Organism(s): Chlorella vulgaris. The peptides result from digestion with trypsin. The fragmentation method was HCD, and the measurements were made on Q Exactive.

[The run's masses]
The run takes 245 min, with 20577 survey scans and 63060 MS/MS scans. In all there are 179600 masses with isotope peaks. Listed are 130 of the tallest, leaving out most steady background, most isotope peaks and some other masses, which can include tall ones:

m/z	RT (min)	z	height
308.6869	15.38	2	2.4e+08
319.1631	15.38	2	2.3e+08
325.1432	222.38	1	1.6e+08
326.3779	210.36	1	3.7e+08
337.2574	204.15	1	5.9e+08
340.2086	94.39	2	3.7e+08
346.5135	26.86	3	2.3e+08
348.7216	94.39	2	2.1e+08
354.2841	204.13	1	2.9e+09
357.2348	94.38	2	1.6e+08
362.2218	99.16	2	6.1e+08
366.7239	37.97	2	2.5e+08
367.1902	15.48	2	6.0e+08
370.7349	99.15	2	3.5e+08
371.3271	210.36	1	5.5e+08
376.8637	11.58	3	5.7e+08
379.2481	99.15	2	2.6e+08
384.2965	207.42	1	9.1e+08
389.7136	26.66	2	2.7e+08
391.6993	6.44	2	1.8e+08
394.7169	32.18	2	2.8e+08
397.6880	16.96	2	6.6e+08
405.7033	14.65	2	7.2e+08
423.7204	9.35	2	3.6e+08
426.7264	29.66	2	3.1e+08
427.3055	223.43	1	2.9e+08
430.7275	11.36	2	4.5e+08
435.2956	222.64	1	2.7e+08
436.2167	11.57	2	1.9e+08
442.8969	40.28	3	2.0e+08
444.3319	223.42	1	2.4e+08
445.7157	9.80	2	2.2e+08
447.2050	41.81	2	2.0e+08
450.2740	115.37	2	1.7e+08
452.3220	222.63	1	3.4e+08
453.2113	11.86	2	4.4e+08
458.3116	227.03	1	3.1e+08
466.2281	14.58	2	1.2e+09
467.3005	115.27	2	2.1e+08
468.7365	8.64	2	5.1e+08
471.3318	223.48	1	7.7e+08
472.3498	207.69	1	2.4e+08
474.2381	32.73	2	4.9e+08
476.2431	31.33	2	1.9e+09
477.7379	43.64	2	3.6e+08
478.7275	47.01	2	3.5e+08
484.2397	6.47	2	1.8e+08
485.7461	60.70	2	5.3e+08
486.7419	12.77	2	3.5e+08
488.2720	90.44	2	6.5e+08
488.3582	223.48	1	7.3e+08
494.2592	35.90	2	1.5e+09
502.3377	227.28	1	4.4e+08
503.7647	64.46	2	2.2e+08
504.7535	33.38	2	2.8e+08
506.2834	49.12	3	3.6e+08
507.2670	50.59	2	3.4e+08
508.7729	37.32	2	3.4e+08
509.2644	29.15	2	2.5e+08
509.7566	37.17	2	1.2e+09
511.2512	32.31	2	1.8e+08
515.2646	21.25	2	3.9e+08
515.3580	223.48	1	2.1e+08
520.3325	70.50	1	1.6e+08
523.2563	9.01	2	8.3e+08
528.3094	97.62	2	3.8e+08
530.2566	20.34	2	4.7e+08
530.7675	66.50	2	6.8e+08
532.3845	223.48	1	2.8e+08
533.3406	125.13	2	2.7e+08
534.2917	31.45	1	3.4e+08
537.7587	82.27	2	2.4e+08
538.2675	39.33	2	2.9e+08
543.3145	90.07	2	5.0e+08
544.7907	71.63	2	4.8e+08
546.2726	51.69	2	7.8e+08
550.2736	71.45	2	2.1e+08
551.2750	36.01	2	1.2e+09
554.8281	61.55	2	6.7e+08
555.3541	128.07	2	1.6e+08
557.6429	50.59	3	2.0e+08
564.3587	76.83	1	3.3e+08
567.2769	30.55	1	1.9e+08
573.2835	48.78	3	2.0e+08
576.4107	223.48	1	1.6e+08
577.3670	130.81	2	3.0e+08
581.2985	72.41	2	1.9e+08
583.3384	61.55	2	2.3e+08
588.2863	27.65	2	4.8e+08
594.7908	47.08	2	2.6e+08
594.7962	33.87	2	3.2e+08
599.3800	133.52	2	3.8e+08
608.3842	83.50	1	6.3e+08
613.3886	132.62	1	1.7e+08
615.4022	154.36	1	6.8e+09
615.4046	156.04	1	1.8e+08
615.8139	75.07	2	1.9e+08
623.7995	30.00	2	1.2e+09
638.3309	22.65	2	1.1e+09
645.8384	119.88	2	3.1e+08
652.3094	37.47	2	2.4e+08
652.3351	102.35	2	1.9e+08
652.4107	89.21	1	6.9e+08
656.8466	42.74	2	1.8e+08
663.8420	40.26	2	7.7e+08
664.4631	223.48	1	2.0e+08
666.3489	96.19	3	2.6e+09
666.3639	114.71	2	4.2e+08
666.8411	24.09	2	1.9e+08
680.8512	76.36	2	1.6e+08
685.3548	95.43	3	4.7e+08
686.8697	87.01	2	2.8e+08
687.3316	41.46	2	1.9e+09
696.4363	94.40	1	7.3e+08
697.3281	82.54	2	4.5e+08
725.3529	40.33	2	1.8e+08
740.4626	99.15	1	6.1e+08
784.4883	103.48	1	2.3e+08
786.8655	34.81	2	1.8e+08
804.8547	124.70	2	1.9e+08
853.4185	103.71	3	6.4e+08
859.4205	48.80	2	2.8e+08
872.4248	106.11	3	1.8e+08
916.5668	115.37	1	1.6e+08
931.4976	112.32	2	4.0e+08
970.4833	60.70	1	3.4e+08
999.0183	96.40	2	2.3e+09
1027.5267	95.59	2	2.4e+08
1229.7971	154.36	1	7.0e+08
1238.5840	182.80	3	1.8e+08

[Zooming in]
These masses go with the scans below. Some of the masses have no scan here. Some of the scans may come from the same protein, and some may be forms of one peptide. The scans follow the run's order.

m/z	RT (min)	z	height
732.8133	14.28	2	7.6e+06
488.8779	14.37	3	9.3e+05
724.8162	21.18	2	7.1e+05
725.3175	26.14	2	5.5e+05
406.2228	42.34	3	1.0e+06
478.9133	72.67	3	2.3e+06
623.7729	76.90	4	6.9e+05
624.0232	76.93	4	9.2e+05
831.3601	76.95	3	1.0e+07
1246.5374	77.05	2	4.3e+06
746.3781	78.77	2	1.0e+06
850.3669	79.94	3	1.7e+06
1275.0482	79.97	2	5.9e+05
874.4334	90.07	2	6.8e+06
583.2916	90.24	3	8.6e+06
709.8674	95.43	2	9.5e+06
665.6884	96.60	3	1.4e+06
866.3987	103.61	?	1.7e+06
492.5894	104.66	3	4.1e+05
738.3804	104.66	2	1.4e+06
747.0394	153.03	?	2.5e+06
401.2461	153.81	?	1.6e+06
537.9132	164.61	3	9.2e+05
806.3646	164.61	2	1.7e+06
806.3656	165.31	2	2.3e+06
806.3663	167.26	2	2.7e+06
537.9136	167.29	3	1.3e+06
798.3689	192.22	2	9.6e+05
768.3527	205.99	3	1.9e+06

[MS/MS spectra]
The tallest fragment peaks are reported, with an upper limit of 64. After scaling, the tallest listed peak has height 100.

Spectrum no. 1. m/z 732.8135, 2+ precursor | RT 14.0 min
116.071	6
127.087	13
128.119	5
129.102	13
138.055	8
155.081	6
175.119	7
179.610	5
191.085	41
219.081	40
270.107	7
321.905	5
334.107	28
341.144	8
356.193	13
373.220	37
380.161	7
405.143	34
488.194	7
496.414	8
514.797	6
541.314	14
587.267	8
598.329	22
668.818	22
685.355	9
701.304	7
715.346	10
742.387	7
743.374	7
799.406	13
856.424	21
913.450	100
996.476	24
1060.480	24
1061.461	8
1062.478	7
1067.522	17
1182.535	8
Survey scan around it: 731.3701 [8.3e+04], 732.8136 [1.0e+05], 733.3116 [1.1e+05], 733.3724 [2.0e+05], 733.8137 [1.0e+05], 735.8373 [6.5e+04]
Fragment annotation: 175.119 y1, 373.220 y3, 541.314 y5, 598.329 y6, 685.355 y7, 742.387 y8, 799.406 y9, 856.424 y10, 913.450 y11, 1060.480 y12, 219.081 b2, 334.107 b3, 405.143 b4, 356.193 y3-NH3, 1067.522 y13-CH4SO, 155.081 b2-CH4SO, 270.107 b3-CH4SO, 341.144 b4-CH4SO, 191.085 a2
Putative IDs:
- M[Oxidation]ADAM[Oxidation]GGGGSGPAPTR (99%)
From: NAC-A/B domain-containing protein (D9Q98_000737, A0A9D4TYU6)

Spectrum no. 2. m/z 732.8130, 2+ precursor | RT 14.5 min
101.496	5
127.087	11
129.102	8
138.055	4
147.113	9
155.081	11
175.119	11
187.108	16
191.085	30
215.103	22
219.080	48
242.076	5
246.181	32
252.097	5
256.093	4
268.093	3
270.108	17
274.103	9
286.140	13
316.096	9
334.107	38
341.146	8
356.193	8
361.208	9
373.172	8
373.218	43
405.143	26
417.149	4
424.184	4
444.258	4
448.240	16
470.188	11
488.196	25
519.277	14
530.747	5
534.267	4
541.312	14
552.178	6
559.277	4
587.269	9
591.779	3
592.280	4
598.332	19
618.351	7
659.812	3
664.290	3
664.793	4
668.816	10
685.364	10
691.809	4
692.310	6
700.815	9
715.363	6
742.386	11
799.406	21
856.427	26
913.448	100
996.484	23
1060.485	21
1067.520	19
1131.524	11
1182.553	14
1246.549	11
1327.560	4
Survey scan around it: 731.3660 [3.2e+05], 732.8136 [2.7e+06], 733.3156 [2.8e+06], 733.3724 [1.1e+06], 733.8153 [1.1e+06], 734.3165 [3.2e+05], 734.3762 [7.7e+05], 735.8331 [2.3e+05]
The same precursor as scan 1. The peaks in common include scan 1's y5, y6, y7, y8, y9, y10, y11 and y12.
Fragment annotation: 175.119 y1, 373.218 y3, 444.258 y4, 541.312 y5, 598.332 y6, 685.364 y7, 742.386 y8, 799.406 y9, 856.427 y10, 913.448 y11, 1060.485 y12, 530.747 y12 2+, 1131.524 y13, 1246.549 y14, 219.080 b2, 334.107 b3, 405.143 b4, 552.178 b5, 356.193 y3-NH3, 996.484 y12-CH4SO, 1067.520 y13-CH4SO, 1182.553 y14-CH4SO, 155.081 b2-CH4SO, 270.108 b3-CH4SO, 316.096 b3-H2O, 341.146 b4-CH4SO, 191.085 a2, 700.815 prec-CH4SO 2+
Putative IDs:
- M[Oxidation]ADAM[Oxidation]GGGGSGPAPTR (99%)
From: NAC-A/B domain-containing protein (D9Q98_000737, A0A9D4TYU6)

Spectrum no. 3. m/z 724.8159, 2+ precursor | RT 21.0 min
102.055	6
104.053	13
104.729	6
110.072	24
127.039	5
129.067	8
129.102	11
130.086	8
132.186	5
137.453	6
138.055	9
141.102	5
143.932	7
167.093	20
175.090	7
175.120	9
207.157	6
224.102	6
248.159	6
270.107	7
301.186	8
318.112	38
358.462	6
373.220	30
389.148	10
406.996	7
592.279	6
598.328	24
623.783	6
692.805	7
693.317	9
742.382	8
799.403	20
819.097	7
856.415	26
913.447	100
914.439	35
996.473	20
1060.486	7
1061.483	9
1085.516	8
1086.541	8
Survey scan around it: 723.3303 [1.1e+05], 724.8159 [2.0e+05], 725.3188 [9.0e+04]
Relative to scan 2, this peptide measures about 15.99 Da lighter. The peaks in common include scan 2's y1, y3, y6, y8, y9, y10, y11 and y12. Shifted by that mass: scan 2's b3 to 318.112, b4 to 389.148.
Fragment annotation: 175.120 y1, 373.220 y3, 598.328 y6, 742.382 y8, 799.403 y9, 856.415 y10, 913.447 y11, 1060.486 y12, 623.783 y14 2+, 318.112 b3, 389.148 b4, 175.090 a2, 104.053 imm(M), 1061.483 y12 isotope
Putative IDs:
- MADAM[Oxidation]GGGGSGPAPTR (99%)
From: NAC-A/B domain-containing protein (D9Q98_000737, A0A9D4TYU6)

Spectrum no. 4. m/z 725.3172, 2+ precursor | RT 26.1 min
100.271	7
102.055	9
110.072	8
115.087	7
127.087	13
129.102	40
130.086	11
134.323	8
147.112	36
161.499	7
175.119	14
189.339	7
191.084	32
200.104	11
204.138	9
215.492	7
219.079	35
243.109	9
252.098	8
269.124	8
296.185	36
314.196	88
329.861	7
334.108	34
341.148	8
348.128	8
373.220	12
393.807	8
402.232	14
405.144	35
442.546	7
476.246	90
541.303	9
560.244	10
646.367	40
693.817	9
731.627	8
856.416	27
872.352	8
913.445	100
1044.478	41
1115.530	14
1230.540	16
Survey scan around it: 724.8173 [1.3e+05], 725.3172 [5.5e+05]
Fragment annotation: 175.119 y1, 373.220 y3, 541.303 y5, 856.416 y10, 913.445 y11, 1044.478 y12, 1115.530 y13, 1230.540 y14, 219.079 b2, 334.108 b3, 405.144 b4, 341.148 b4-CH4SO, 191.084 a2
Putative IDs:
- M[Oxidation]ADAMGGGGSGPAPTR as its M+1 isotope (99%)
From: NAC-A/B domain-containing protein (D9Q98_000737, A0A9D4TYU6)

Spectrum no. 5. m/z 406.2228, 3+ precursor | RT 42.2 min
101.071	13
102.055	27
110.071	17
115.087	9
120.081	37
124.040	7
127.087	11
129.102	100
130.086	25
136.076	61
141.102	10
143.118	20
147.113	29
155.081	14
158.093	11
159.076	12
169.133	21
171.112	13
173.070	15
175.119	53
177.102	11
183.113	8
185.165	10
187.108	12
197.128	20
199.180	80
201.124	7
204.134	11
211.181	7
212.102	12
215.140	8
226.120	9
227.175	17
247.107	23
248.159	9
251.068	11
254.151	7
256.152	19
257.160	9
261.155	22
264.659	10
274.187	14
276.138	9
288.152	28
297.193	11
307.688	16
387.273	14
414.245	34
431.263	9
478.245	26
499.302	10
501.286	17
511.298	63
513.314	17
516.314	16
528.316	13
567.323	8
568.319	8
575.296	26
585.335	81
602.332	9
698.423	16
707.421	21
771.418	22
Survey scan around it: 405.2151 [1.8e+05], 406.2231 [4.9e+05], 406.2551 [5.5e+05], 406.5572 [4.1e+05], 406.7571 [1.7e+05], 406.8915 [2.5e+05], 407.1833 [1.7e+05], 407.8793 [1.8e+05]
Fragment annotation: 175.119 y1, 478.245 y4, 575.296 y5, 288.152 y5 2+, 771.418 y7, 171.112 b2, 158.093 y1-NH3, 414.245 y4-CH4SO, 511.298 y5-CH4SO, 256.152 y5-CH4SO 2+, 707.421 y7-CH4SO, 254.151 b3-CH4SO, 143.118 a2
Putative IDs:
- LGM[Oxidation]KPVPGVM[Oxidation]R (75%)
From: NAC-A/B domain-containing protein (D9Q98_000737, A0A9D4TYU6), if the peptide is right
Probable co-eluting peptide: LLGPGLNK/2 at m/z 406.26, with 147.113 y1, 227.175 b2, 261.155 y2, 431.263 y4, 528.316 y5, 585.335 y6, 698.423 y7

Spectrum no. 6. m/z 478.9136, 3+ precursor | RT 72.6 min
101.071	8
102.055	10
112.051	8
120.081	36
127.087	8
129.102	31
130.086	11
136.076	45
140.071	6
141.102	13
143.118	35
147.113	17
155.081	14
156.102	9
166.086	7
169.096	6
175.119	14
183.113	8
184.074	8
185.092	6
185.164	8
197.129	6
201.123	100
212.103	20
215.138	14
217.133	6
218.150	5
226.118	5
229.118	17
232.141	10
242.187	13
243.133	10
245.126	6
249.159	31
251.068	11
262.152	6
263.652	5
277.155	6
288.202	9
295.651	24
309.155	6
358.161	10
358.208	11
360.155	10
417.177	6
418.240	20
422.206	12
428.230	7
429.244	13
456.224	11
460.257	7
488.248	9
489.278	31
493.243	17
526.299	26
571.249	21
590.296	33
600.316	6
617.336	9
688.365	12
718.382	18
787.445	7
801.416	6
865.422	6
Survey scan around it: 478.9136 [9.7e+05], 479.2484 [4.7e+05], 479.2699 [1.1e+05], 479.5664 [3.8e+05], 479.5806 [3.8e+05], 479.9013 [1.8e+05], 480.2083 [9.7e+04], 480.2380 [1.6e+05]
Fragment annotation: 175.119 y1, 262.152 y2, 418.240 y4, 489.278 y5, 617.336 y6, 718.382 y7, 865.422 y8, 229.118 b2, 358.161 b3, 245.126 y2-NH3, 600.316 y6-NH3, 801.416 y8-CH4SO, 201.123 a2, 101.071 imm(Q), 102.055 imm(E)
Putative IDs:
- DIELVM[Oxidation]TQAGVSR (99%)
From: NAC-A/B domain-containing protein (D9Q98_000737, A0A9D4TYU6)
Probable co-eluting peptide: IYPGGPFDPAGM[Oxidation]AK/3 at m/z 479.57, with 147.113 y1, 218.150 y2, 277.155 b2, 422.206 y4, 488.248 b5, 493.243 y5, 590.296 y6

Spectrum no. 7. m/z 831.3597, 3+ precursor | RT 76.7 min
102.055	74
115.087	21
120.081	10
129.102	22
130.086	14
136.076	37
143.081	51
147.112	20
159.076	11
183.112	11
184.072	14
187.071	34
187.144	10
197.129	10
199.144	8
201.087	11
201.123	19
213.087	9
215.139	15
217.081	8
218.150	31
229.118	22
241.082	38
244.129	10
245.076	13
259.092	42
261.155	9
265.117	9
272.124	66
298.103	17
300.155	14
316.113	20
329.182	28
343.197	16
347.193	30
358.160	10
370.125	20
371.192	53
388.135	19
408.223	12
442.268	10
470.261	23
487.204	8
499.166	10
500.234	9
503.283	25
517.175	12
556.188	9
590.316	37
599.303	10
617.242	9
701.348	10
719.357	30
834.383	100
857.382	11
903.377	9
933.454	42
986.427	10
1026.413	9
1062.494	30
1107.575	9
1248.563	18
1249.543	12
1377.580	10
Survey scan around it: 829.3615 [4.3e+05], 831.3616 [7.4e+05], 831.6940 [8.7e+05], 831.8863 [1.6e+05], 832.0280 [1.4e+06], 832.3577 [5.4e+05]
Fragment annotation: 147.112 y1, 218.150 y2, 347.193 y3, 503.283 y5, 590.316 y6, 719.357 y7, 834.383 y8, 933.454 y9, 1062.494 y10, 1248.563 y12, 143.081 b2, 272.124 b3, 371.192 b4, 470.261 b5, 599.303 b6, 857.382 b8, 986.427 b9, 129.102 y1-H2O, 130.086 y1-NH3, 201.123 y2-NH3, 329.182 y3-H2O, 701.348 y7-H2O, 115.087 a2, 244.129 a3, 343.197 a4, 442.268 a5, 159.076 int(EG-CO), 187.071 int(EG), 199.144 int(VV), 201.087 int(AE), 217.081 int(ES), 229.118 int(EV), 241.082 int(EE-H2O), 245.076 int(DE), 259.092 int(EE), 298.103 int(EEG-H2O), 300.155 int(AEV), 316.113 int(EEG), 358.160 int(VEE), 370.125 int(EEE-H2O), 388.135 int(EEE), 487.204 int(VEEE), 517.175 int(EEEE), 102.055 imm(E)
Putative IDs:
- AAEVVEEEEEEGEEVDESGVEAK (99%)
From: NAC-A/B domain-containing protein (D9Q98_000737, A0A9D4TYU6)

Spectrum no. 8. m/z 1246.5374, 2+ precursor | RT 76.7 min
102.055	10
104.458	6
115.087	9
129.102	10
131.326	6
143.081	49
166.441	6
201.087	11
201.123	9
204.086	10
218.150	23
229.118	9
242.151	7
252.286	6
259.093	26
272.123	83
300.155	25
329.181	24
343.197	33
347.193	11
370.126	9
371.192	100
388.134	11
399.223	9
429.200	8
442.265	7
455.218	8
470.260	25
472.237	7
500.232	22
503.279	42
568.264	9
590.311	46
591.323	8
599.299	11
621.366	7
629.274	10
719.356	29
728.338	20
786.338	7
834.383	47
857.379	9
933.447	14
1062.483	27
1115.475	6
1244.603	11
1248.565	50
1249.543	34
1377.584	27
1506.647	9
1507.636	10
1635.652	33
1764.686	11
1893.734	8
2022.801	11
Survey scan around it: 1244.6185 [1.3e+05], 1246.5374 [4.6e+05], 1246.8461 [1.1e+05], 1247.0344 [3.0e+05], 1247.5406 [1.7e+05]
The same neutral mass as scan 7, in a different charge state and at about the same time. The peaks in common include that scan's y3, y5, y6, y7, y8, y9, y10 and y12.
Fragment annotation: 218.150 y2, 347.193 y3, 503.279 y5, 590.311 y6, 719.356 y7, 834.383 y8, 933.447 y9, 1062.483 y10, 1248.565 y12, 1377.584 y13, 1506.647 y14, 2022.801 y18, 143.081 b2, 272.123 b3, 371.192 b4, 470.260 b5, 599.299 b6, 728.338 b7, 857.379 b8, 1115.475 b10, 129.102 y1-H2O, 201.123 y2-NH3, 329.181 y3-H2O, 115.087 a2, 343.197 a4, 442.265 a5, 201.087 int(AE), 229.118 int(EV), 259.093 int(EE), 300.155 int(AEV), 370.126 int(EEE-H2O), 388.134 int(EEE), 399.223 int(AEVV), 102.055 imm(E)
Putative IDs:
- AAEVVEEEEEEGEEVDESGVEAK (99%)
From: NAC-A/B domain-containing protein (D9Q98_000737, A0A9D4TYU6)

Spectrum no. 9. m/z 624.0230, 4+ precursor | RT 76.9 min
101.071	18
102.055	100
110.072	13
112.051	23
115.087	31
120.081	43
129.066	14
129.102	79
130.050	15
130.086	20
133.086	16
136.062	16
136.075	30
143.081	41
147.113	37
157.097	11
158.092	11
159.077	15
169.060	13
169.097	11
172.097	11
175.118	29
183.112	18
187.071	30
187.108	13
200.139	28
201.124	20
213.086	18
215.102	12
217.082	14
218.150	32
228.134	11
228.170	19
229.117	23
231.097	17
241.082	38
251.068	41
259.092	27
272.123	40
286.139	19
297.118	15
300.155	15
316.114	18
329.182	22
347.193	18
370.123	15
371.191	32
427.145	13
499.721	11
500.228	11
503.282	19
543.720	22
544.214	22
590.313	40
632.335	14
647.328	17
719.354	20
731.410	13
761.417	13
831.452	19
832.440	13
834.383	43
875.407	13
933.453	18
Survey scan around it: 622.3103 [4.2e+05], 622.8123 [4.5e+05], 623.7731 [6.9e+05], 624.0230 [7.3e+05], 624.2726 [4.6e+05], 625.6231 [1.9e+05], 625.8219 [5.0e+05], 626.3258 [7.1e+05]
Fragment annotation: 147.113 y1, 218.150 y2, 347.193 y3, 503.282 y5, 590.313 y6, 719.354 y7, 834.383 y8, 933.453 y9, 143.081 b2, 272.123 b3, 371.191 b4, 129.102 y1-H2O, 130.086 y1-NH3, 200.139 y2-H2O, 201.124 y2-NH3, 329.182 y3-H2O, 115.087 a2, 286.139 int(GVE), 300.155 int(AEV), 316.114 int(EEG), 102.055 imm(E)
Putative IDs:
- AAEVVEEEEEEGEEVDESGVEAK as its M+1 isotope (99%)
From: NAC-A/B domain-containing protein (D9Q98_000737, A0A9D4TYU6)

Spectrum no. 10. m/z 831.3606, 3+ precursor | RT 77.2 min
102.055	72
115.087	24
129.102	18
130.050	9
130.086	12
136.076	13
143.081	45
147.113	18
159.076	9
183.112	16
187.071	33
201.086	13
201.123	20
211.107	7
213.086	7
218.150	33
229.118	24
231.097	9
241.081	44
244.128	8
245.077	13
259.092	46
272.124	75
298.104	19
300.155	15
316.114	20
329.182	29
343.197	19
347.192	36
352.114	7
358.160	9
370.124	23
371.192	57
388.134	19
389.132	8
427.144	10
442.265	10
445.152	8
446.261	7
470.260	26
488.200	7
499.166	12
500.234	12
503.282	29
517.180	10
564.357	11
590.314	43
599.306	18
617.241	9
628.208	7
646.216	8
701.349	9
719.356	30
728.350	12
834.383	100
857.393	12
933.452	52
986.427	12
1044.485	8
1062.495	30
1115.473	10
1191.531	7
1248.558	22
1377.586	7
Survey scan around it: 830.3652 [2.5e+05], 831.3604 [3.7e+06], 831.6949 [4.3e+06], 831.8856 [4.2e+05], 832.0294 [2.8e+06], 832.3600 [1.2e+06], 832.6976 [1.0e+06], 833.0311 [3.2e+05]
Same neutral mass as scan 8, in a different charge state and at about the same time. Recurring here: scan 8's y3, y5, y6, y7, y8, y9, y10 and y12.
Fragment annotation: 147.113 y1, 218.150 y2, 347.192 y3, 446.261 y4, 503.282 y5, 590.314 y6, 719.356 y7, 834.383 y8, 933.452 y9, 1062.495 y10, 1191.531 y11, 1248.558 y12, 143.081 b2, 272.124 b3, 371.192 b4, 470.260 b5, 599.306 b6, 728.350 b7, 857.393 b8, 986.427 b9, 1115.473 b10, 129.102 y1-H2O, 130.086 y1-NH3, 201.123 y2-NH3, 329.182 y3-H2O, 701.349 y7-H2O, 1044.485 y10-H2O, 115.087 a2, 244.128 a3, 343.197 a4, 442.265 a5, 159.076 int(EG-CO), 187.071 int(EG), 201.086 int(AE), 211.107 int(EV-H2O), 229.118 int(EV), 231.097 int(EE-CO), 241.081 int(EE-H2O), 245.077 int(DE), 259.092 int(EE), 298.104 int(EEG-H2O), 300.155 int(AEV), 316.114 int(EEG), 358.160 int(VEE), 370.124 int(EEE-H2O), 388.134 int(EEE), 389.132 int(DESG), 445.152 int(EEEG), 517.180 int(EEEE), 102.055 imm(E)
Putative IDs:
- AAEVVEEEEEEGEEVDESGVEAK (99%)
From: NAC-A/B domain-containing protein (D9Q98_000737, A0A9D4TYU6)

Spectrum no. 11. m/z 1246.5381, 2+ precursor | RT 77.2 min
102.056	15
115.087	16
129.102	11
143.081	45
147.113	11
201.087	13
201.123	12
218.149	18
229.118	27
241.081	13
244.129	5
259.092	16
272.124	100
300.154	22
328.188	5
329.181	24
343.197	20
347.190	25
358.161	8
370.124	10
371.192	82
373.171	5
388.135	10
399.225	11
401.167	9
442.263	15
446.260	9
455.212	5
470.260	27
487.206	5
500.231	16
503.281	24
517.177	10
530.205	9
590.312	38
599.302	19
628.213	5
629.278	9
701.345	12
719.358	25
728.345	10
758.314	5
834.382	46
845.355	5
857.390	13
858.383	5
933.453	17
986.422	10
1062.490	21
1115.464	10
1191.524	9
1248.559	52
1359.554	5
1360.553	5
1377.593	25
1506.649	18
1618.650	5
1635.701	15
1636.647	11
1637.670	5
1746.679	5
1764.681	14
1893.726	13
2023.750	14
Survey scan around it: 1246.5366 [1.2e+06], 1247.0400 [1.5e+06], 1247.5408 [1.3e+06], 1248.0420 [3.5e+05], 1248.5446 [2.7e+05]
Same precursor as scan 8. The peaks in common include that scan's y6, y7, y8, y9, y10, y12, y13 and y14.
Fragment annotation: 147.113 y1, 218.149 y2, 347.190 y3, 446.260 y4, 503.281 y5, 590.312 y6, 719.358 y7, 834.382 y8, 933.453 y9, 1062.490 y10, 1191.524 y11, 1248.559 y12, 1377.593 y13, 1506.649 y14, 1635.701 y15, 143.081 b2, 272.124 b3, 371.192 b4, 470.260 b5, 599.302 b6, 728.345 b7, 857.390 b8, 986.422 b9, 1115.464 b10, 129.102 y1-H2O, 201.123 y2-NH3, 329.181 y3-H2O, 701.345 y7-H2O, 1618.650 y15-NH3, 115.087 a2, 244.129 a3, 343.197 a4, 442.263 a5, 201.087 int(AE), 229.118 int(EV), 241.081 int(EE-H2O), 259.092 int(EE), 300.154 int(AEV), 328.188 int(EVV), 358.161 int(VEE), 370.124 int(EEE-H2O), 373.171 int(ESGV), 388.135 int(EEE), 399.225 int(AEVV), 487.206 int(VEEE), 517.177 int(EEEE), 102.056 imm(E)
Putative IDs:
- AAEVVEEEEEEGEEVDESGVEAK (99%)
From: NAC-A/B domain-containing protein (D9Q98_000737, A0A9D4TYU6)

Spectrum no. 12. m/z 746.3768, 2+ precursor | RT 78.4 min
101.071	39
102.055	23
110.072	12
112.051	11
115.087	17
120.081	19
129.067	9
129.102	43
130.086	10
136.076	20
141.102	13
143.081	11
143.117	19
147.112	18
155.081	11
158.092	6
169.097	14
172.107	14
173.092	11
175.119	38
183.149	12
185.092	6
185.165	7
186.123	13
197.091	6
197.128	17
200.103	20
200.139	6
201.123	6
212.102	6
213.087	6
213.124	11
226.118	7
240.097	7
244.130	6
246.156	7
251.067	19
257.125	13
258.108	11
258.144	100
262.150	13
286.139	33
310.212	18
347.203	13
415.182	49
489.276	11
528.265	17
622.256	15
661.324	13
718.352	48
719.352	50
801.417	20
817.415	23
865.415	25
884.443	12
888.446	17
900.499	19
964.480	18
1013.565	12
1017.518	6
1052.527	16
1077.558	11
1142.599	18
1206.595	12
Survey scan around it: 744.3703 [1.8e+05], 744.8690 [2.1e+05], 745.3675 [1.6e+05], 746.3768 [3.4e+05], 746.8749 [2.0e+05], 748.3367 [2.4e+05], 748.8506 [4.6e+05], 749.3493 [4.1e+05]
Compared with scan 6, the neutral mass is about 57.02 Da heavier. Recurring here: that scan's y1, y2, y5 and y8. Shifted by that mass: that scan's b2 to 286.139, b3 to 415.182.
Fragment annotation: 175.119 y1, 262.150 y2, 489.276 y5, 865.415 y8, 964.480 y9, 1077.558 y10, 1206.595 y11, 286.139 b2, 415.182 b3, 528.265 b4, 158.092 y1-NH3, 801.417 y8-CH4SO, 1013.565 y10-CH4SO, 258.144 a2, 226.118 int(GVS-H2O), 244.130 int(GVS), 257.125 int(QAG), 101.071 imm(Q), 102.055 imm(E)
Putative IDs:
- [Carbamidomethyl]-DIELVM[Oxidation]TQAGVSR (65%)
- D[Carbamidomethyl]IELVM[Oxidation]TQAGVSR (5%)
From: NAC-A/B domain-containing protein (D9Q98_000737, A0A9D4TYU6), if the peptide is right

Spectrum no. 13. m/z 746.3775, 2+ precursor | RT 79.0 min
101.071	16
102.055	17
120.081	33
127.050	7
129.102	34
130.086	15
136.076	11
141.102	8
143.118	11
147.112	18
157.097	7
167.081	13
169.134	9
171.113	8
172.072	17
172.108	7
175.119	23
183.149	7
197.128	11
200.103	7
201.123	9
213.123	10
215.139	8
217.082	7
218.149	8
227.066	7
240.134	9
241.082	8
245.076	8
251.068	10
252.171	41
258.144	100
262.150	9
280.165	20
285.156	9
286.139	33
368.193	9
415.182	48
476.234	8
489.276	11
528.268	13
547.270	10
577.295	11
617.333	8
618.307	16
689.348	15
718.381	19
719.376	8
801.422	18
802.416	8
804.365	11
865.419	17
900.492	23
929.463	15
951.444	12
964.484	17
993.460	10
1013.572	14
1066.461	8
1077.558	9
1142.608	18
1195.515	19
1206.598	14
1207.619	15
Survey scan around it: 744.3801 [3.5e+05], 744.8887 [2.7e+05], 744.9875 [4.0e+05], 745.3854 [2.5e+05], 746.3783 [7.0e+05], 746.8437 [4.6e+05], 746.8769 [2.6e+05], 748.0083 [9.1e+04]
Compared with scan 6, the neutral mass is about 57.02 Da heavier. Shared peaks include scan 6's y1, y2, y5, y6, y7 and y8. Shifted by that mass: scan 6's b2 to 286.139, b3 to 415.182.
Fragment annotation: 175.119 y1, 262.150 y2, 489.276 y5, 617.333 y6, 718.381 y7, 865.419 y8, 964.484 y9, 1077.558 y10, 1206.598 y11, 286.139 b2, 415.182 b3, 528.268 b4, 801.422 y8-CH4SO, 900.492 y9-CH4SO, 1013.572 y10-CH4SO, 1142.608 y11-CH4SO, 258.144 a2, 101.071 imm(Q), 102.055 imm(E)
Putative IDs:
- [Carbamidomethyl]-DIELVM[Oxidation]TQAGVSR (70%)
From: NAC-A/B domain-containing protein (D9Q98_000737, A0A9D4TYU6), if the peptide is right

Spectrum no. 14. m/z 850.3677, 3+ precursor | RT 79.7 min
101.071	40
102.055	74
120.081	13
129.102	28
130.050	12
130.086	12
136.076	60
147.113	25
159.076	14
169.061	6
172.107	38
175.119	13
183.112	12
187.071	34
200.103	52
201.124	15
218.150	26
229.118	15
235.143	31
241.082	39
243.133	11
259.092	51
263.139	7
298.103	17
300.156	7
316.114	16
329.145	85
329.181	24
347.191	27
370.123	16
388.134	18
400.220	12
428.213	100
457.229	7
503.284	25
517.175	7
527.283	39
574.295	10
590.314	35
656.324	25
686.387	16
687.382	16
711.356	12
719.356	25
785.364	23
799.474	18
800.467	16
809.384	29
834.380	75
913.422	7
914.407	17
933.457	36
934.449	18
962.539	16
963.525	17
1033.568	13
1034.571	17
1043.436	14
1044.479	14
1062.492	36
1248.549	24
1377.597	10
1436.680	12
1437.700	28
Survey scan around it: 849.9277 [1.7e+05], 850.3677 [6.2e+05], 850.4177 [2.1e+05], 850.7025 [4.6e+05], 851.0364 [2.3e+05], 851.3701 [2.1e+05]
Compared with scan 11, this peptide measures about 57.02 Da heavier. Recurring here: that scan's y5, y6, y7, y8, y9, y10, y12 and y13. Shifted by that mass: that scan's b2 to 200.103, b3 to 329.145, b4 to 428.213, b5 to 527.283, b6 to 656.324.
Fragment annotation: 147.113 y1, 218.150 y2, 347.191 y3, 503.284 y5, 590.314 y6, 719.356 y7, 834.380 y8, 933.457 y9, 1062.492 y10, 1248.549 y12, 1377.597 y13, 200.103 b2, 329.145 b3, 428.213 b4, 527.283 b5, 656.324 b6, 785.364 b7, 914.407 b8, 129.102 y1-H2O, 130.086 y1-NH3, 201.124 y2-NH3, 329.181 y3-H2O, 1044.479 y10-H2O, 101.071 a1, 172.107 a2, 400.220 a4, 159.076 int(EG-CO), 169.061 int(EG-H2O), 187.071 int(EG), 229.118 int(EV), 241.082 int(EE-H2O), 259.092 int(EE), 298.103 int(EEG-H2O), 300.156 int(AEV), 316.114 int(EEG), 370.123 int(EEE-H2O), 388.134 int(EEE), 457.229 int(EVVE), 517.175 int(EEEE), 102.055 imm(E)
Putative IDs:
- [Carbamidomethyl]-AAEVVEEEEEEGEEVDESGVEAK (75%)
From: NAC-A/B domain-containing protein (D9Q98_000737, A0A9D4TYU6), if the peptide is right

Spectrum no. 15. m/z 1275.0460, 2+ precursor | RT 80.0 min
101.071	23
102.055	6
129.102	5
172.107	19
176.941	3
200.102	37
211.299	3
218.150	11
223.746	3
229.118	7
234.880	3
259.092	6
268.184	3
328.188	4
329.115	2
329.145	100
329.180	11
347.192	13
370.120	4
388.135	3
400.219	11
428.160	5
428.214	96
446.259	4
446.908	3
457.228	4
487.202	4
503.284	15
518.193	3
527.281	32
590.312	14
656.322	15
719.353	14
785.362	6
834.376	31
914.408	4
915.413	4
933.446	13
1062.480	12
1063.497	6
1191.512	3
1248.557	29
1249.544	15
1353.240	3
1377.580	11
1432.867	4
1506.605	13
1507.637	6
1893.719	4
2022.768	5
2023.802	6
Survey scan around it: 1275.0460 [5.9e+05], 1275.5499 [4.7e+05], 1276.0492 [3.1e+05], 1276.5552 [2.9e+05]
Compared with scan 11, the neutral mass is about 57.02 Da heavier. Recurring here: that scan's y5, y6, y7, y8, y9, y10, y12 and y13. Shifted by that mass: that scan's b2 to 200.102, b3 to 329.145, b4 to 428.214, b5 to 527.281, b6 to 656.322.
Fragment annotation: 218.150 y2, 347.192 y3, 446.259 y4, 503.284 y5, 590.312 y6, 719.353 y7, 834.376 y8, 933.446 y9, 1062.480 y10, 1248.557 y12, 1377.580 y13, 200.102 b2, 329.145 b3, 428.214 b4, 527.281 b5, 656.322 b6, 785.362 b7, 914.408 b8, 129.102 y1-H2O, 329.180 y3-H2O, 101.071 a1, 172.107 a2, 400.219 a4, 229.118 int(EV), 259.092 int(EE), 328.188 int(EVV), 370.120 int(EEE-H2O), 388.135 int(EEE), 457.228 int(EVVE), 487.202 int(VEEE), 102.055 imm(E), 915.413 b8 isotope
Putative IDs:
- [Carbamidomethyl]-AAEVVEEEEEEGEEVDESGVEAK (75%)
From: NAC-A/B domain-containing protein (D9Q98_000737, A0A9D4TYU6), if the peptide is right

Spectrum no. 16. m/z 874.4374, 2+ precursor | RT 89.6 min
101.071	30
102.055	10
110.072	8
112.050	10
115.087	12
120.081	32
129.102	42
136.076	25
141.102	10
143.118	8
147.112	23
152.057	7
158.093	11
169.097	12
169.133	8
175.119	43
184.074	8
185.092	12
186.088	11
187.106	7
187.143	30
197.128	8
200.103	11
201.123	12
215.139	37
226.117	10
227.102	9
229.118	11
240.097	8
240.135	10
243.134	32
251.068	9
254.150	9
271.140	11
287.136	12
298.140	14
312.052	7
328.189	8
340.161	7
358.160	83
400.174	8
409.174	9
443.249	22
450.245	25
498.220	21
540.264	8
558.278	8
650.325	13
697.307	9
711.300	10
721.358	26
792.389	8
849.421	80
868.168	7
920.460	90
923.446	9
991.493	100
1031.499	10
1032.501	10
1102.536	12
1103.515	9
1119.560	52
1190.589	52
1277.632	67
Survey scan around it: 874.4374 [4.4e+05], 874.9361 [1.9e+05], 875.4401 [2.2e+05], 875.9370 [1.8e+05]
Fragment annotation: 175.119 y1, 450.245 y3, 650.325 y5, 721.358 y6, 792.389 y7, 849.421 y8, 920.460 y9, 991.493 y10, 1119.560 y11, 1190.589 y12, 1277.632 y13, 243.134 b2, 358.160 b3, 558.278 b5, 158.093 y1-NH3, 1102.536 y11-NH3, 540.264 b5-H2O, 215.139 a2, 200.103 int(AQ), 201.123 int(LS), 229.118 int(DL), 271.140 int(AQA), 287.136 int(SAQ), 101.071 imm(Q), 102.055 imm(E), 120.081 imm(F)
Putative IDs:
- IEDLSAQAAGAAAEQFR (99%)
From: NAC-A/B domain-containing protein (D9Q98_000737, A0A9D4TYU6)

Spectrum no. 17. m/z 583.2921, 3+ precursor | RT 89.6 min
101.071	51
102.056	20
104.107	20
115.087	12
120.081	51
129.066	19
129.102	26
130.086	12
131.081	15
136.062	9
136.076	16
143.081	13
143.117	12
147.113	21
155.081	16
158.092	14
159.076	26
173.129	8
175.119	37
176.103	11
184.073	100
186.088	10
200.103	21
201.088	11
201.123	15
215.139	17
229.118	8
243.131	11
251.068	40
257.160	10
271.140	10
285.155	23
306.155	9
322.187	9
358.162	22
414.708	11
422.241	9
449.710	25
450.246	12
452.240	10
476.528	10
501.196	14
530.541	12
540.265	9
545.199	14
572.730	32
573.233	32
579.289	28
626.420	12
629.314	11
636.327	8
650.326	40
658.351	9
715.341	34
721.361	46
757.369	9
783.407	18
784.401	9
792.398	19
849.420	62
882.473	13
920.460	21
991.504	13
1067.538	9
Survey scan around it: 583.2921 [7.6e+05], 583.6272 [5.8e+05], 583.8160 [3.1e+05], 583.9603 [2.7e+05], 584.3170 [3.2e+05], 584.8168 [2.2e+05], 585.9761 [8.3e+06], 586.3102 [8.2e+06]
The same neutral mass as scan 16, in a different charge state and at about the same time. The peaks in common include that scan's y1, y3, y5, y6, y7, y8, y9 and y10.
Fragment annotation: 175.119 y1, 322.187 y2, 450.246 y3, 579.289 y4, 650.326 y5, 721.361 y6, 792.398 y7, 849.420 y8, 920.460 y9, 991.504 y10, 243.131 b2, 358.162 b3, 629.314 b6, 757.369 b7, 158.092 y1-NH3, 540.265 b5-H2O, 215.139 a2, 200.103 int(AAG), 271.140 int(AQA), 101.071 imm(Q), 102.056 imm(E), 120.081 imm(F)
Putative IDs:
- IEDLSAQAAGAAAEQFR (99%)
From: NAC-A/B domain-containing protein (D9Q98_000737, A0A9D4TYU6)

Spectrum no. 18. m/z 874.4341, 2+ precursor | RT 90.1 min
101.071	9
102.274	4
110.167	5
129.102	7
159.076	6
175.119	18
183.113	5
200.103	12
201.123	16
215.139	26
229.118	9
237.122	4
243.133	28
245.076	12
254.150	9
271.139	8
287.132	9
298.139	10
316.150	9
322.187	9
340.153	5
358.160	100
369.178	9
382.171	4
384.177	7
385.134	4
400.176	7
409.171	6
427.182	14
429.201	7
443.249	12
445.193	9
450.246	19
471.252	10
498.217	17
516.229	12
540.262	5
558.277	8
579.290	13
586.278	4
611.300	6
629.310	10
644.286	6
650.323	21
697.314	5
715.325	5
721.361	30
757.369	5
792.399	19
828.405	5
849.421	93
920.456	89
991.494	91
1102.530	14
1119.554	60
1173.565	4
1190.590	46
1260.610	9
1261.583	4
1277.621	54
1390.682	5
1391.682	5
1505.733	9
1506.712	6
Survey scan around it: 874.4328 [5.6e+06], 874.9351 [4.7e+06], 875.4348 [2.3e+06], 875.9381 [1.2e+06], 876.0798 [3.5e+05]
Same neutral mass as scan 17, in a different charge state and at about the same time. The peaks in common include that scan's y3, y4, y5, y6, y7, y8, y9 and y10.
Fragment annotation: 175.119 y1, 322.187 y2, 450.246 y3, 579.290 y4, 650.323 y5, 721.361 y6, 792.399 y7, 849.421 y8, 920.456 y9, 991.494 y10, 1119.554 y11, 1190.590 y12, 1277.621 y13, 1505.733 y15, 243.133 b2, 358.160 b3, 558.277 b5, 629.310 b6, 757.369 b7, 828.405 b8, 1102.530 y11-NH3, 1173.565 y12-NH3, 340.153 b3-H2O, 540.262 b5-H2O, 611.300 b6-H2O, 215.139 a2, 159.076 int(SA), 183.113 int(LS-H2O), 200.103 int(AQ), 201.123 int(LS), 229.118 int(DL), 245.076 int(ED), 271.139 int(AQA), 287.132 int(SAQ), 298.139 int(DLS-H2O), 316.150 int(DLS), 445.193 int(EDLS), 101.071 imm(Q)
Putative IDs:
- IEDLSAQAAGAAAEQFR (99%)
From: NAC-A/B domain-containing protein (D9Q98_000737, A0A9D4TYU6)

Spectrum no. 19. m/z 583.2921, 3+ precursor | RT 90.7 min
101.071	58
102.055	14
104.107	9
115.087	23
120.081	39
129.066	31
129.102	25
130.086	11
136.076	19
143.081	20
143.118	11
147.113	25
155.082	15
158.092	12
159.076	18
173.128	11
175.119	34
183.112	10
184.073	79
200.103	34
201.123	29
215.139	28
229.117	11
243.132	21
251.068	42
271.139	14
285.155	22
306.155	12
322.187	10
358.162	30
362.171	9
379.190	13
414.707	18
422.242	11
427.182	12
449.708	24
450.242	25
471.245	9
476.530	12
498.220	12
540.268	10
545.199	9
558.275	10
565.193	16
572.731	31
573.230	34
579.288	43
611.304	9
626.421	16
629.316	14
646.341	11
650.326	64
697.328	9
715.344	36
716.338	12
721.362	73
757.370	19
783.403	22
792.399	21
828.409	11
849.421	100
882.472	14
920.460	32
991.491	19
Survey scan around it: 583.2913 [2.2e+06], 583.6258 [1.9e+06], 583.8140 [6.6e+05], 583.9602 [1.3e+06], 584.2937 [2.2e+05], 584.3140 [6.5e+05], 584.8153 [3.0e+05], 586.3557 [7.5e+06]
Same precursor as scan 17. The peaks in common include scan 17's y3, y4, y5, y6, y7, y8, y9 and y10.
Fragment annotation: 175.119 y1, 322.187 y2, 450.242 y3, 579.288 y4, 650.326 y5, 721.362 y6, 792.399 y7, 849.421 y8, 920.460 y9, 991.491 y10, 243.132 b2, 358.162 b3, 471.245 b4, 558.275 b5, 629.316 b6, 757.370 b7, 828.409 b8, 158.092 y1-NH3, 540.268 b5-H2O, 611.304 b6-H2O, 215.139 a2, 115.087 int(AA-CO), 129.066 int(AG), 143.081 int(AA), 159.076 int(SA), 173.128 int(LS-CO), 183.112 int(LS-H2O), 200.103 int(AQ), 201.123 int(LS), 229.117 int(DL), 271.139 int(AQA), 101.071 imm(Q), 102.055 imm(E), 120.081 imm(F)
Putative IDs:
- IEDLSAQAAGAAAEQFR (99%)
From: NAC-A/B domain-containing protein (D9Q98_000737, A0A9D4TYU6)

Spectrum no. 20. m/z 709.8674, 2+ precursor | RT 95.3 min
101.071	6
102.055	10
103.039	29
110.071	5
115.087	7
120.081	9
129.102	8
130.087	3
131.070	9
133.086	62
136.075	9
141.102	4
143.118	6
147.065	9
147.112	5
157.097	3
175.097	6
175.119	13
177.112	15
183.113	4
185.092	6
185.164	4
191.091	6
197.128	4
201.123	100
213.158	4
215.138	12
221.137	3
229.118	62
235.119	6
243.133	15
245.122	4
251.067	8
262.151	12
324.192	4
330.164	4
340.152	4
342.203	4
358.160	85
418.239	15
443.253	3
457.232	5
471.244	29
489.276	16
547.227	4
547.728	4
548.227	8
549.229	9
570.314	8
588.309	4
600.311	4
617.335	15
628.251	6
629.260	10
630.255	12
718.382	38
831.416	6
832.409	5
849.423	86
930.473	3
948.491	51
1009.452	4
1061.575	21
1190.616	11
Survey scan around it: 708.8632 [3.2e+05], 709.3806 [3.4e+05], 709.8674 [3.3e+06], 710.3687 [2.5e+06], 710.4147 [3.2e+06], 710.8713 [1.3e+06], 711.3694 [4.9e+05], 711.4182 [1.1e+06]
Compared with scan 6, the neutral mass is about 16.00 Da lighter. The peaks in common include scan 6's b2, b3, y1, y2, y4, y5, y6 and y7. Shifted by that mass: scan 6's y8 to 849.423.
Fragment annotation: 175.119 y1, 262.151 y2, 418.239 y4, 489.276 y5, 617.335 y6, 718.382 y7, 849.423 y8, 948.491 y9, 1061.575 y10, 1190.616 y11, 229.118 b2, 358.160 b3, 471.244 b4, 570.314 b5, 245.122 y2-NH3, 600.311 y6-NH3, 831.416 y8-H2O, 340.152 b3-H2O, 201.123 a2, 330.164 a3, 129.102 int(GV-CO), 157.097 int(GV), 185.164 int(LV-CO), 213.158 int(LV), 215.138 int(IE-CO), 243.133 int(IE), 324.192 int(ELV-H2O), 342.203 int(ELV), 101.071 imm(Q), 102.055 imm(E)
Putative IDs:
- DIELVMTQAGVSR (99%)
From: NAC-A/B domain-containing protein (D9Q98_000737, A0A9D4TYU6)

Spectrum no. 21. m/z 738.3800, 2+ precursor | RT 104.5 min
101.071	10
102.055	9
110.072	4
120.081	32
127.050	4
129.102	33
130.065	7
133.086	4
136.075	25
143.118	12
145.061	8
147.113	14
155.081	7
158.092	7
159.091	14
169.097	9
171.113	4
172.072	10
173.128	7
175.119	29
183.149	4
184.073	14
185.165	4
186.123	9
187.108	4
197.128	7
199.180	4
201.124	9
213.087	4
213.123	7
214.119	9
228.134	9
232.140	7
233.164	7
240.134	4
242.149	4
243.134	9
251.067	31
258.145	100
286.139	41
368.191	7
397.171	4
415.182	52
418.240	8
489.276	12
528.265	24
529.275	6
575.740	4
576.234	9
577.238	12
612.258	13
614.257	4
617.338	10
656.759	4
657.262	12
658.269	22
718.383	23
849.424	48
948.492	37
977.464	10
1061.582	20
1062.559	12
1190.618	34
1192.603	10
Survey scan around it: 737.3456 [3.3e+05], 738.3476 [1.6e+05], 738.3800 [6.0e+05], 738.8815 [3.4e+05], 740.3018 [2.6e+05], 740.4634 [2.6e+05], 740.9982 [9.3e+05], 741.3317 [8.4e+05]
Fragment annotation: 175.119 y1, 418.240 y4, 489.276 y5, 617.338 y6, 718.383 y7, 849.424 y8, 948.492 y9, 1061.582 y10, 1190.618 y11, 286.139 b2, 415.182 b3, 528.265 b4, 158.092 y1-NH3, 397.171 b3-H2O, 145.061 a1, 258.145 a2, 169.097 int(VS-H2O), 187.108 int(VS), 228.134 int(AGV), 243.134 int(IE), 101.071 imm(Q), 102.055 imm(E)
Putative IDs:
- [Carbamidomethyl]-DIELVMTQAGVSR (45%)
- D[Carbamidomethyl]IELVMTQAGVSR (20%)
From: NAC-A/B domain-containing protein (D9Q98_000737, A0A9D4TYU6), if the peptide is right

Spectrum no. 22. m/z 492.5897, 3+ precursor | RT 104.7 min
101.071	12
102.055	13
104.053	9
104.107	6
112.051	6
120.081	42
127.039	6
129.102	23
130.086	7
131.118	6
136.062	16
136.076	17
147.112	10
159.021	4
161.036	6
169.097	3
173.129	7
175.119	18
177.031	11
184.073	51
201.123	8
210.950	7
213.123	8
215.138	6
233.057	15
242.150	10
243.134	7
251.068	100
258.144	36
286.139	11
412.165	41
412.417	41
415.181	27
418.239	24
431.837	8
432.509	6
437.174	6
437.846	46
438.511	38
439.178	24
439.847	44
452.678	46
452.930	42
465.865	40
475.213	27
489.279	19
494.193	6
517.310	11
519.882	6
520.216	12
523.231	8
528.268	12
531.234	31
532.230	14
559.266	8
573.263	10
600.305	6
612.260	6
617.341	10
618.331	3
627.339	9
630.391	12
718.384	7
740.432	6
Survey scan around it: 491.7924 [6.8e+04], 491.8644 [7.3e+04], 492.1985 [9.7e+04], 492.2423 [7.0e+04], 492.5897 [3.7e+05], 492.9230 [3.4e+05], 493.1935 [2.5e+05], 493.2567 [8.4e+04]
Compared with scan 20, this peptide measures about 57.03 Da heavier. Recurring here: that scan's y1, y4, y5, y6 and y7. Shifted by that mass: that scan's b2 to 286.139, b3 to 415.181, b4 to 528.268, b5 to 627.339.
Fragment annotation: 175.119 y1, 418.239 y4, 489.279 y5, 617.341 y6, 718.384 y7, 286.139 b2, 415.181 b3, 528.268 b4, 627.339 b5, 600.305 y6-NH3, 258.144 a2, 101.071 imm(Q), 102.055 imm(E), 104.053 imm(M)
Putative IDs:
- [Carbamidomethyl]-DIELVMTQAGVSR (60%)
- D[Carbamidomethyl]IELVMTQAGVSR (10%)
From: NAC-A/B domain-containing protein (D9Q98_000737, A0A9D4TYU6), if the peptide is right

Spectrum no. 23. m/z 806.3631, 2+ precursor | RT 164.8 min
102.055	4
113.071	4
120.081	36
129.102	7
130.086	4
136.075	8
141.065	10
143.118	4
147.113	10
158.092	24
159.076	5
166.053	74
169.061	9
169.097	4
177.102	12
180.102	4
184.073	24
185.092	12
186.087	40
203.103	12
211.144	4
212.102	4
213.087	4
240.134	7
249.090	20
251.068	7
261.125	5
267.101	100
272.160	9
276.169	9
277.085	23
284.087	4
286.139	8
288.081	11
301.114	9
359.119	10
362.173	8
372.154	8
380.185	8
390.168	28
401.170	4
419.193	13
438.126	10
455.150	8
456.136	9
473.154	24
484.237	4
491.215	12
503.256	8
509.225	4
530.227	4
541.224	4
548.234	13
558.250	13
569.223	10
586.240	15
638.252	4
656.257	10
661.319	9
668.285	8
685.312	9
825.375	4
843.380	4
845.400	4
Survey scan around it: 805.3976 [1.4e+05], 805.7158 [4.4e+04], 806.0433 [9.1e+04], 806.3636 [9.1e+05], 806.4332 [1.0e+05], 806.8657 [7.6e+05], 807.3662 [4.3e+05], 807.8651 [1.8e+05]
Fragment annotation: 166.053 y1, 267.101 y2, 380.185 y3, 509.225 y4, 656.257 y5, 186.087 b2, 301.114 b3, 473.154 b5, 586.240 b6, 685.312 b7, 843.380 b9, 203.103 y2-CH4SO, 249.090 y2-H2O, 362.173 y3-H2O, 491.215 y4-H2O, 638.252 y5-H2O, 169.061 b2-NH3, 284.087 b3-NH3, 455.150 b5-H2O, 456.136 b5-NH3, 569.223 b6-NH3, 668.285 b7-NH3, 825.375 b9-H2O, 158.092 a2, 558.250 a6, 141.065 int(SA-H2O), 159.076 int(SA), 261.125 int(IM[Oxidation]), 272.160 int(SAI), 277.085 int(M[Oxidation]E), 286.139 int(GDI), 288.081 int(DGD), 359.119 int(ADGD), 372.154 int(IM[Oxidation]E-H2O), 390.168 int(IM[Oxidation]E), 419.193 int(SAIM[Oxidation]), 102.055 imm(E)
Putative IDs:
- NADGDIVSAIM[Oxidation]ELTM[Oxidation] (99%)
From: NAC-A/B domain-containing protein (D9Q98_000737, A0A9D4TYU6)

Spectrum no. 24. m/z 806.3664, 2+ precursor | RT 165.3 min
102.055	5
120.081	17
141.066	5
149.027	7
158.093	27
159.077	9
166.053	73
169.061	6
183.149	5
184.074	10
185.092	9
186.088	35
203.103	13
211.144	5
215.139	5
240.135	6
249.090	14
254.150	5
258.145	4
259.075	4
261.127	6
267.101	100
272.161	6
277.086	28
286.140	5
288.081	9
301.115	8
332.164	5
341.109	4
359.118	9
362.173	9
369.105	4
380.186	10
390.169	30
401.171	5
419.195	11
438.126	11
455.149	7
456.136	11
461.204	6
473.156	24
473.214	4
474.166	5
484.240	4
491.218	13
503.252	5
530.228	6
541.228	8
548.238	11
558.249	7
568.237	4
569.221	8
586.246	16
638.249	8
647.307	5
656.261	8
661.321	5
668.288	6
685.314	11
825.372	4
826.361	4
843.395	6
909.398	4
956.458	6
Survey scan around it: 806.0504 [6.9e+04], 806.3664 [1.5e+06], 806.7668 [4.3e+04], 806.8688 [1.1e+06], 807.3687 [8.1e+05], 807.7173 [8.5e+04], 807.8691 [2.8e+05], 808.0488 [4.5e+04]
The same precursor as scan 23. Recurring here: scan 23's b2, b3, b6, b7, y1, y2, y3 and y5.
Fragment annotation: 166.053 y1, 267.101 y2, 380.186 y3, 656.261 y5, 186.088 b2, 301.115 b3, 586.246 b6, 685.314 b7, 203.103 y2-CH4SO, 249.090 y2-H2O, 362.173 y3-H2O, 491.218 y4-H2O, 638.249 y5-H2O, 909.398 y8-H2O, 169.061 b2-NH3, 341.109 b4-NH3, 455.149 b5-H2O, 456.136 b5-NH3, 568.237 b6-H2O, 569.221 b6-NH3, 668.288 b7-NH3, 825.372 b9-H2O, 826.361 b9-NH3, 158.093 a2, 558.249 a6, 141.066 int(SA-H2O), 159.077 int(SA), 215.139 int(LT), 240.135 int(VSA-H2O), 254.150 int(SAI-H2O), 258.145 int(VSA), 259.075 int(M[Oxidation]E-H2O), 261.127 int(IM[Oxidation]), 272.161 int(SAI), 277.086 int(M[Oxidation]E), 286.140 int(GDI), 288.081 int(DGD), 332.164 int(AIM[Oxidation]), 359.118 int(ADGD), 390.169 int(IM[Oxidation]E), 419.195 int(SAIM[Oxidation]), 461.204 int(AIM[Oxidation]E), 503.252 int(IM[Oxidation]EL), 102.055 imm(E)
Putative IDs:
- NADGDIVSAIM[Oxidation]ELTM[Oxidation] (99%)
From: NAC-A/B domain-containing protein (D9Q98_000737, A0A9D4TYU6)

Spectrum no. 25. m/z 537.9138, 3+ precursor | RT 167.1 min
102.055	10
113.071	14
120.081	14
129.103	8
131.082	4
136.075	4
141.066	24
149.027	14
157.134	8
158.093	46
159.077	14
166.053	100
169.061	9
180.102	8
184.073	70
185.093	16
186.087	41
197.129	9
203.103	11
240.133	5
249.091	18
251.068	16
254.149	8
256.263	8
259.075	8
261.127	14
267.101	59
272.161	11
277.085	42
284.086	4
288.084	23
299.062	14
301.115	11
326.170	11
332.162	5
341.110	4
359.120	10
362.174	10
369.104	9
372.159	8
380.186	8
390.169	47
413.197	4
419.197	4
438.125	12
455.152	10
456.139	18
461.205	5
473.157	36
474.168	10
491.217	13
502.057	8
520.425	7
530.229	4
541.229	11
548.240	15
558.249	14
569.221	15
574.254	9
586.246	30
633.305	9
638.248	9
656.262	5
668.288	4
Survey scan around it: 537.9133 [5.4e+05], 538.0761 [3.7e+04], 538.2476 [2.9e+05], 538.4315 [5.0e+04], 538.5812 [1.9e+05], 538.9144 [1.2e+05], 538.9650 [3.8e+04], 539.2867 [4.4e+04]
Same neutral mass as scan 24, in a different charge state, but 2 min later. Recurring here: that scan's b2, b3, b6, y1, y2, y3 and y5.
Fragment annotation: 166.053 y1, 267.101 y2, 380.186 y3, 656.262 y5, 186.087 b2, 301.115 b3, 473.157 b5, 586.246 b6, 203.103 y2-CH4SO, 249.091 y2-H2O, 362.174 y3-H2O, 491.217 y4-H2O, 638.248 y5-H2O, 169.061 b2-NH3, 284.086 b3-NH3, 341.110 b4-NH3, 455.152 b5-H2O, 456.139 b5-NH3, 569.221 b6-NH3, 668.288 b7-NH3, 158.093 a2, 558.249 a6, 131.082 int(SA-CO), 141.066 int(SA-H2O), 159.077 int(SA), 254.149 int(SAI-H2O), 259.075 int(M[Oxidation]E-H2O), 261.127 int(IM[Oxidation]), 272.161 int(SAI), 277.085 int(M[Oxidation]E), 288.084 int(DGD), 332.162 int(AIM[Oxidation]), 359.120 int(ADGD), 372.159 int(IM[Oxidation]E-H2O), 390.169 int(IM[Oxidation]E), 419.197 int(SAIM[Oxidation]), 461.205 int(AIM[Oxidation]E), 102.055 imm(E)
Putative IDs:
- NADGDIVSAIM[Oxidation]ELTM[Oxidation] (99%)
From: NAC-A/B domain-containing protein (D9Q98_000737, A0A9D4TYU6)

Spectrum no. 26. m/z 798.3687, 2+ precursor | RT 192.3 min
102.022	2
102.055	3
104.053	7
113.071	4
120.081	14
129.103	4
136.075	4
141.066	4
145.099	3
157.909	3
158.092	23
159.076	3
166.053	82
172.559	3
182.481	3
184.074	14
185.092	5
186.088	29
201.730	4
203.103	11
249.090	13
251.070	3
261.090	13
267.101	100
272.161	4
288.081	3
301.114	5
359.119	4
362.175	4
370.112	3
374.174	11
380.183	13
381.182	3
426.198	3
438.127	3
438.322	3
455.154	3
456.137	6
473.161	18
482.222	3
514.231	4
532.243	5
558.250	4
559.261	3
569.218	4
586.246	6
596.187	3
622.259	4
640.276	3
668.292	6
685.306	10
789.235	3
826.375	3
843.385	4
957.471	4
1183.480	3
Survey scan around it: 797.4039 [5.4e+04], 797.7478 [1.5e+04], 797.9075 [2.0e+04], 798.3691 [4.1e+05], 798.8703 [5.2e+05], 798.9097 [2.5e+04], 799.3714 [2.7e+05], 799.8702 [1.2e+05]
Against scan 23, the neutral mass is about 15.99 Da lighter. Shared peaks include scan 23's b3, b5, b6, b7, b9, y1, y2 and y3. Shifted by that mass: that scan's y5 to 640.276.
Fragment annotation: 166.053 y1, 267.101 y2, 380.183 y3, 640.276 y5, 186.088 b2, 301.114 b3, 473.161 b5, 586.246 b6, 685.306 b7, 843.385 b9, 203.103 y2-CH4SO, 249.090 y2-H2O, 362.175 y3-H2O, 622.259 y5-H2O, 455.154 b5-H2O, 456.137 b5-NH3, 569.218 b6-NH3, 668.292 b7-NH3, 158.092 a2, 558.250 a6, 141.066 int(SA-H2O), 159.076 int(SA), 261.090 int(ME), 272.161 int(SAI), 288.081 int(DGD), 359.119 int(ADGD), 374.174 int(IME), 102.055 imm(E), 104.053 imm(M)
Putative IDs:
- NADGDIVSAIMELTM[Oxidation] (99%)
From: NAC-A/B domain-containing protein (D9Q98_000737, A0A9D4TYU6)

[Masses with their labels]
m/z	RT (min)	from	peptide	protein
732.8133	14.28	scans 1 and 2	M[Oxidation]ADAM[Oxidation]GGGGSGPAPTR	NAC-A/B domain-containing protein (A0A9D4TYU6)
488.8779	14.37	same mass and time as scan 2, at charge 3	M[Oxidation]ADAM[Oxidation]GGGGSGPAPTR	NAC-A/B domain-containing protein (A0A9D4TYU6)
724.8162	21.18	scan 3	MADAM[Oxidation]GGGGSGPAPTR	NAC-A/B domain-containing protein (A0A9D4TYU6)
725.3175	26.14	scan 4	M[Oxidation]ADAMGGGGSGPAPTR as its M+1 isotope	NAC-A/B domain-containing protein (A0A9D4TYU6)
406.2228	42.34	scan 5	LGM[Oxidation]KPVPGVM[Oxidation]R (uncertain)	NAC-A/B domain-containing protein (A0A9D4TYU6), if the peptide is right
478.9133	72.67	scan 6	DIELVM[Oxidation]TQAGVSR	NAC-A/B domain-containing protein (A0A9D4TYU6)
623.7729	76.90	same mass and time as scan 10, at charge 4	AAEVVEEEEEEGEEVDESGVEAK	NAC-A/B domain-containing protein (A0A9D4TYU6)
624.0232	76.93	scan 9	AAEVVEEEEEEGEEVDESGVEAK as its M+1 isotope	NAC-A/B domain-containing protein (A0A9D4TYU6)
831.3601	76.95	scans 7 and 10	AAEVVEEEEEEGEEVDESGVEAK	NAC-A/B domain-containing protein (A0A9D4TYU6)
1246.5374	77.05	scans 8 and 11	AAEVVEEEEEEGEEVDESGVEAK	NAC-A/B domain-containing protein (A0A9D4TYU6)
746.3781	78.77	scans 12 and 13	[Carbamidomethyl]-DIELVM[Oxidation]TQAGVSR (uncertain)	NAC-A/B domain-containing protein (A0A9D4TYU6), if the peptide is right
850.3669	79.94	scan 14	[Carbamidomethyl]-AAEVVEEEEEEGEEVDESGVEAK (uncertain)	NAC-A/B domain-containing protein (A0A9D4TYU6), if the peptide is right
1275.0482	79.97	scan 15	[Carbamidomethyl]-AAEVVEEEEEEGEEVDESGVEAK (uncertain)	NAC-A/B domain-containing protein (A0A9D4TYU6), if the peptide is right
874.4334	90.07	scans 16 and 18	IEDLSAQAAGAAAEQFR	NAC-A/B domain-containing protein (A0A9D4TYU6)
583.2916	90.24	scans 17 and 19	IEDLSAQAAGAAAEQFR	NAC-A/B domain-containing protein (A0A9D4TYU6)
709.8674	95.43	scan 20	DIELVMTQAGVSR	NAC-A/B domain-containing protein (A0A9D4TYU6)
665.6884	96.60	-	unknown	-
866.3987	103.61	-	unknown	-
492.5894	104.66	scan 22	[Carbamidomethyl]-DIELVMTQAGVSR (uncertain)	NAC-A/B domain-containing protein (A0A9D4TYU6), if the peptide is right
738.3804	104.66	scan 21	[Carbamidomethyl]-DIELVMTQAGVSR (only a guess)	NAC-A/B domain-containing protein (A0A9D4TYU6), if the peptide is right
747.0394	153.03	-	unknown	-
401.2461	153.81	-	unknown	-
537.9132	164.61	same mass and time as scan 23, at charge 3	NADGDIVSAIM[Oxidation]ELTM[Oxidation]	NAC-A/B domain-containing protein (A0A9D4TYU6)
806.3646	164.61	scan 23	NADGDIVSAIM[Oxidation]ELTM[Oxidation]	NAC-A/B domain-containing protein (A0A9D4TYU6)
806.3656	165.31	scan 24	NADGDIVSAIM[Oxidation]ELTM[Oxidation]	NAC-A/B domain-containing protein (A0A9D4TYU6)
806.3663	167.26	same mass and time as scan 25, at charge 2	NADGDIVSAIM[Oxidation]ELTM[Oxidation]	NAC-A/B domain-containing protein (A0A9D4TYU6)
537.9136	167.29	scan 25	NADGDIVSAIM[Oxidation]ELTM[Oxidation]	NAC-A/B domain-containing protein (A0A9D4TYU6)
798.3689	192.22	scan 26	NADGDIVSAIMELTM[Oxidation]	NAC-A/B domain-containing protein (A0A9D4TYU6)
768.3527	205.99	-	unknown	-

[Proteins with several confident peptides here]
- Scans 1, 2, 3, 4, 6, 7, 8, 9, 10, 11, 16, 17, 18, 19, 20, 23, 24, 25 and 26: 5 peptides of NAC-A/B domain-containing protein (D9Q98_000737, A0A9D4TYU6). These scans cover residues 105-173 and 182-196 of its 196 residues. Scans 5, 12, 13, 14, 15, 21 and 22 may belong here too.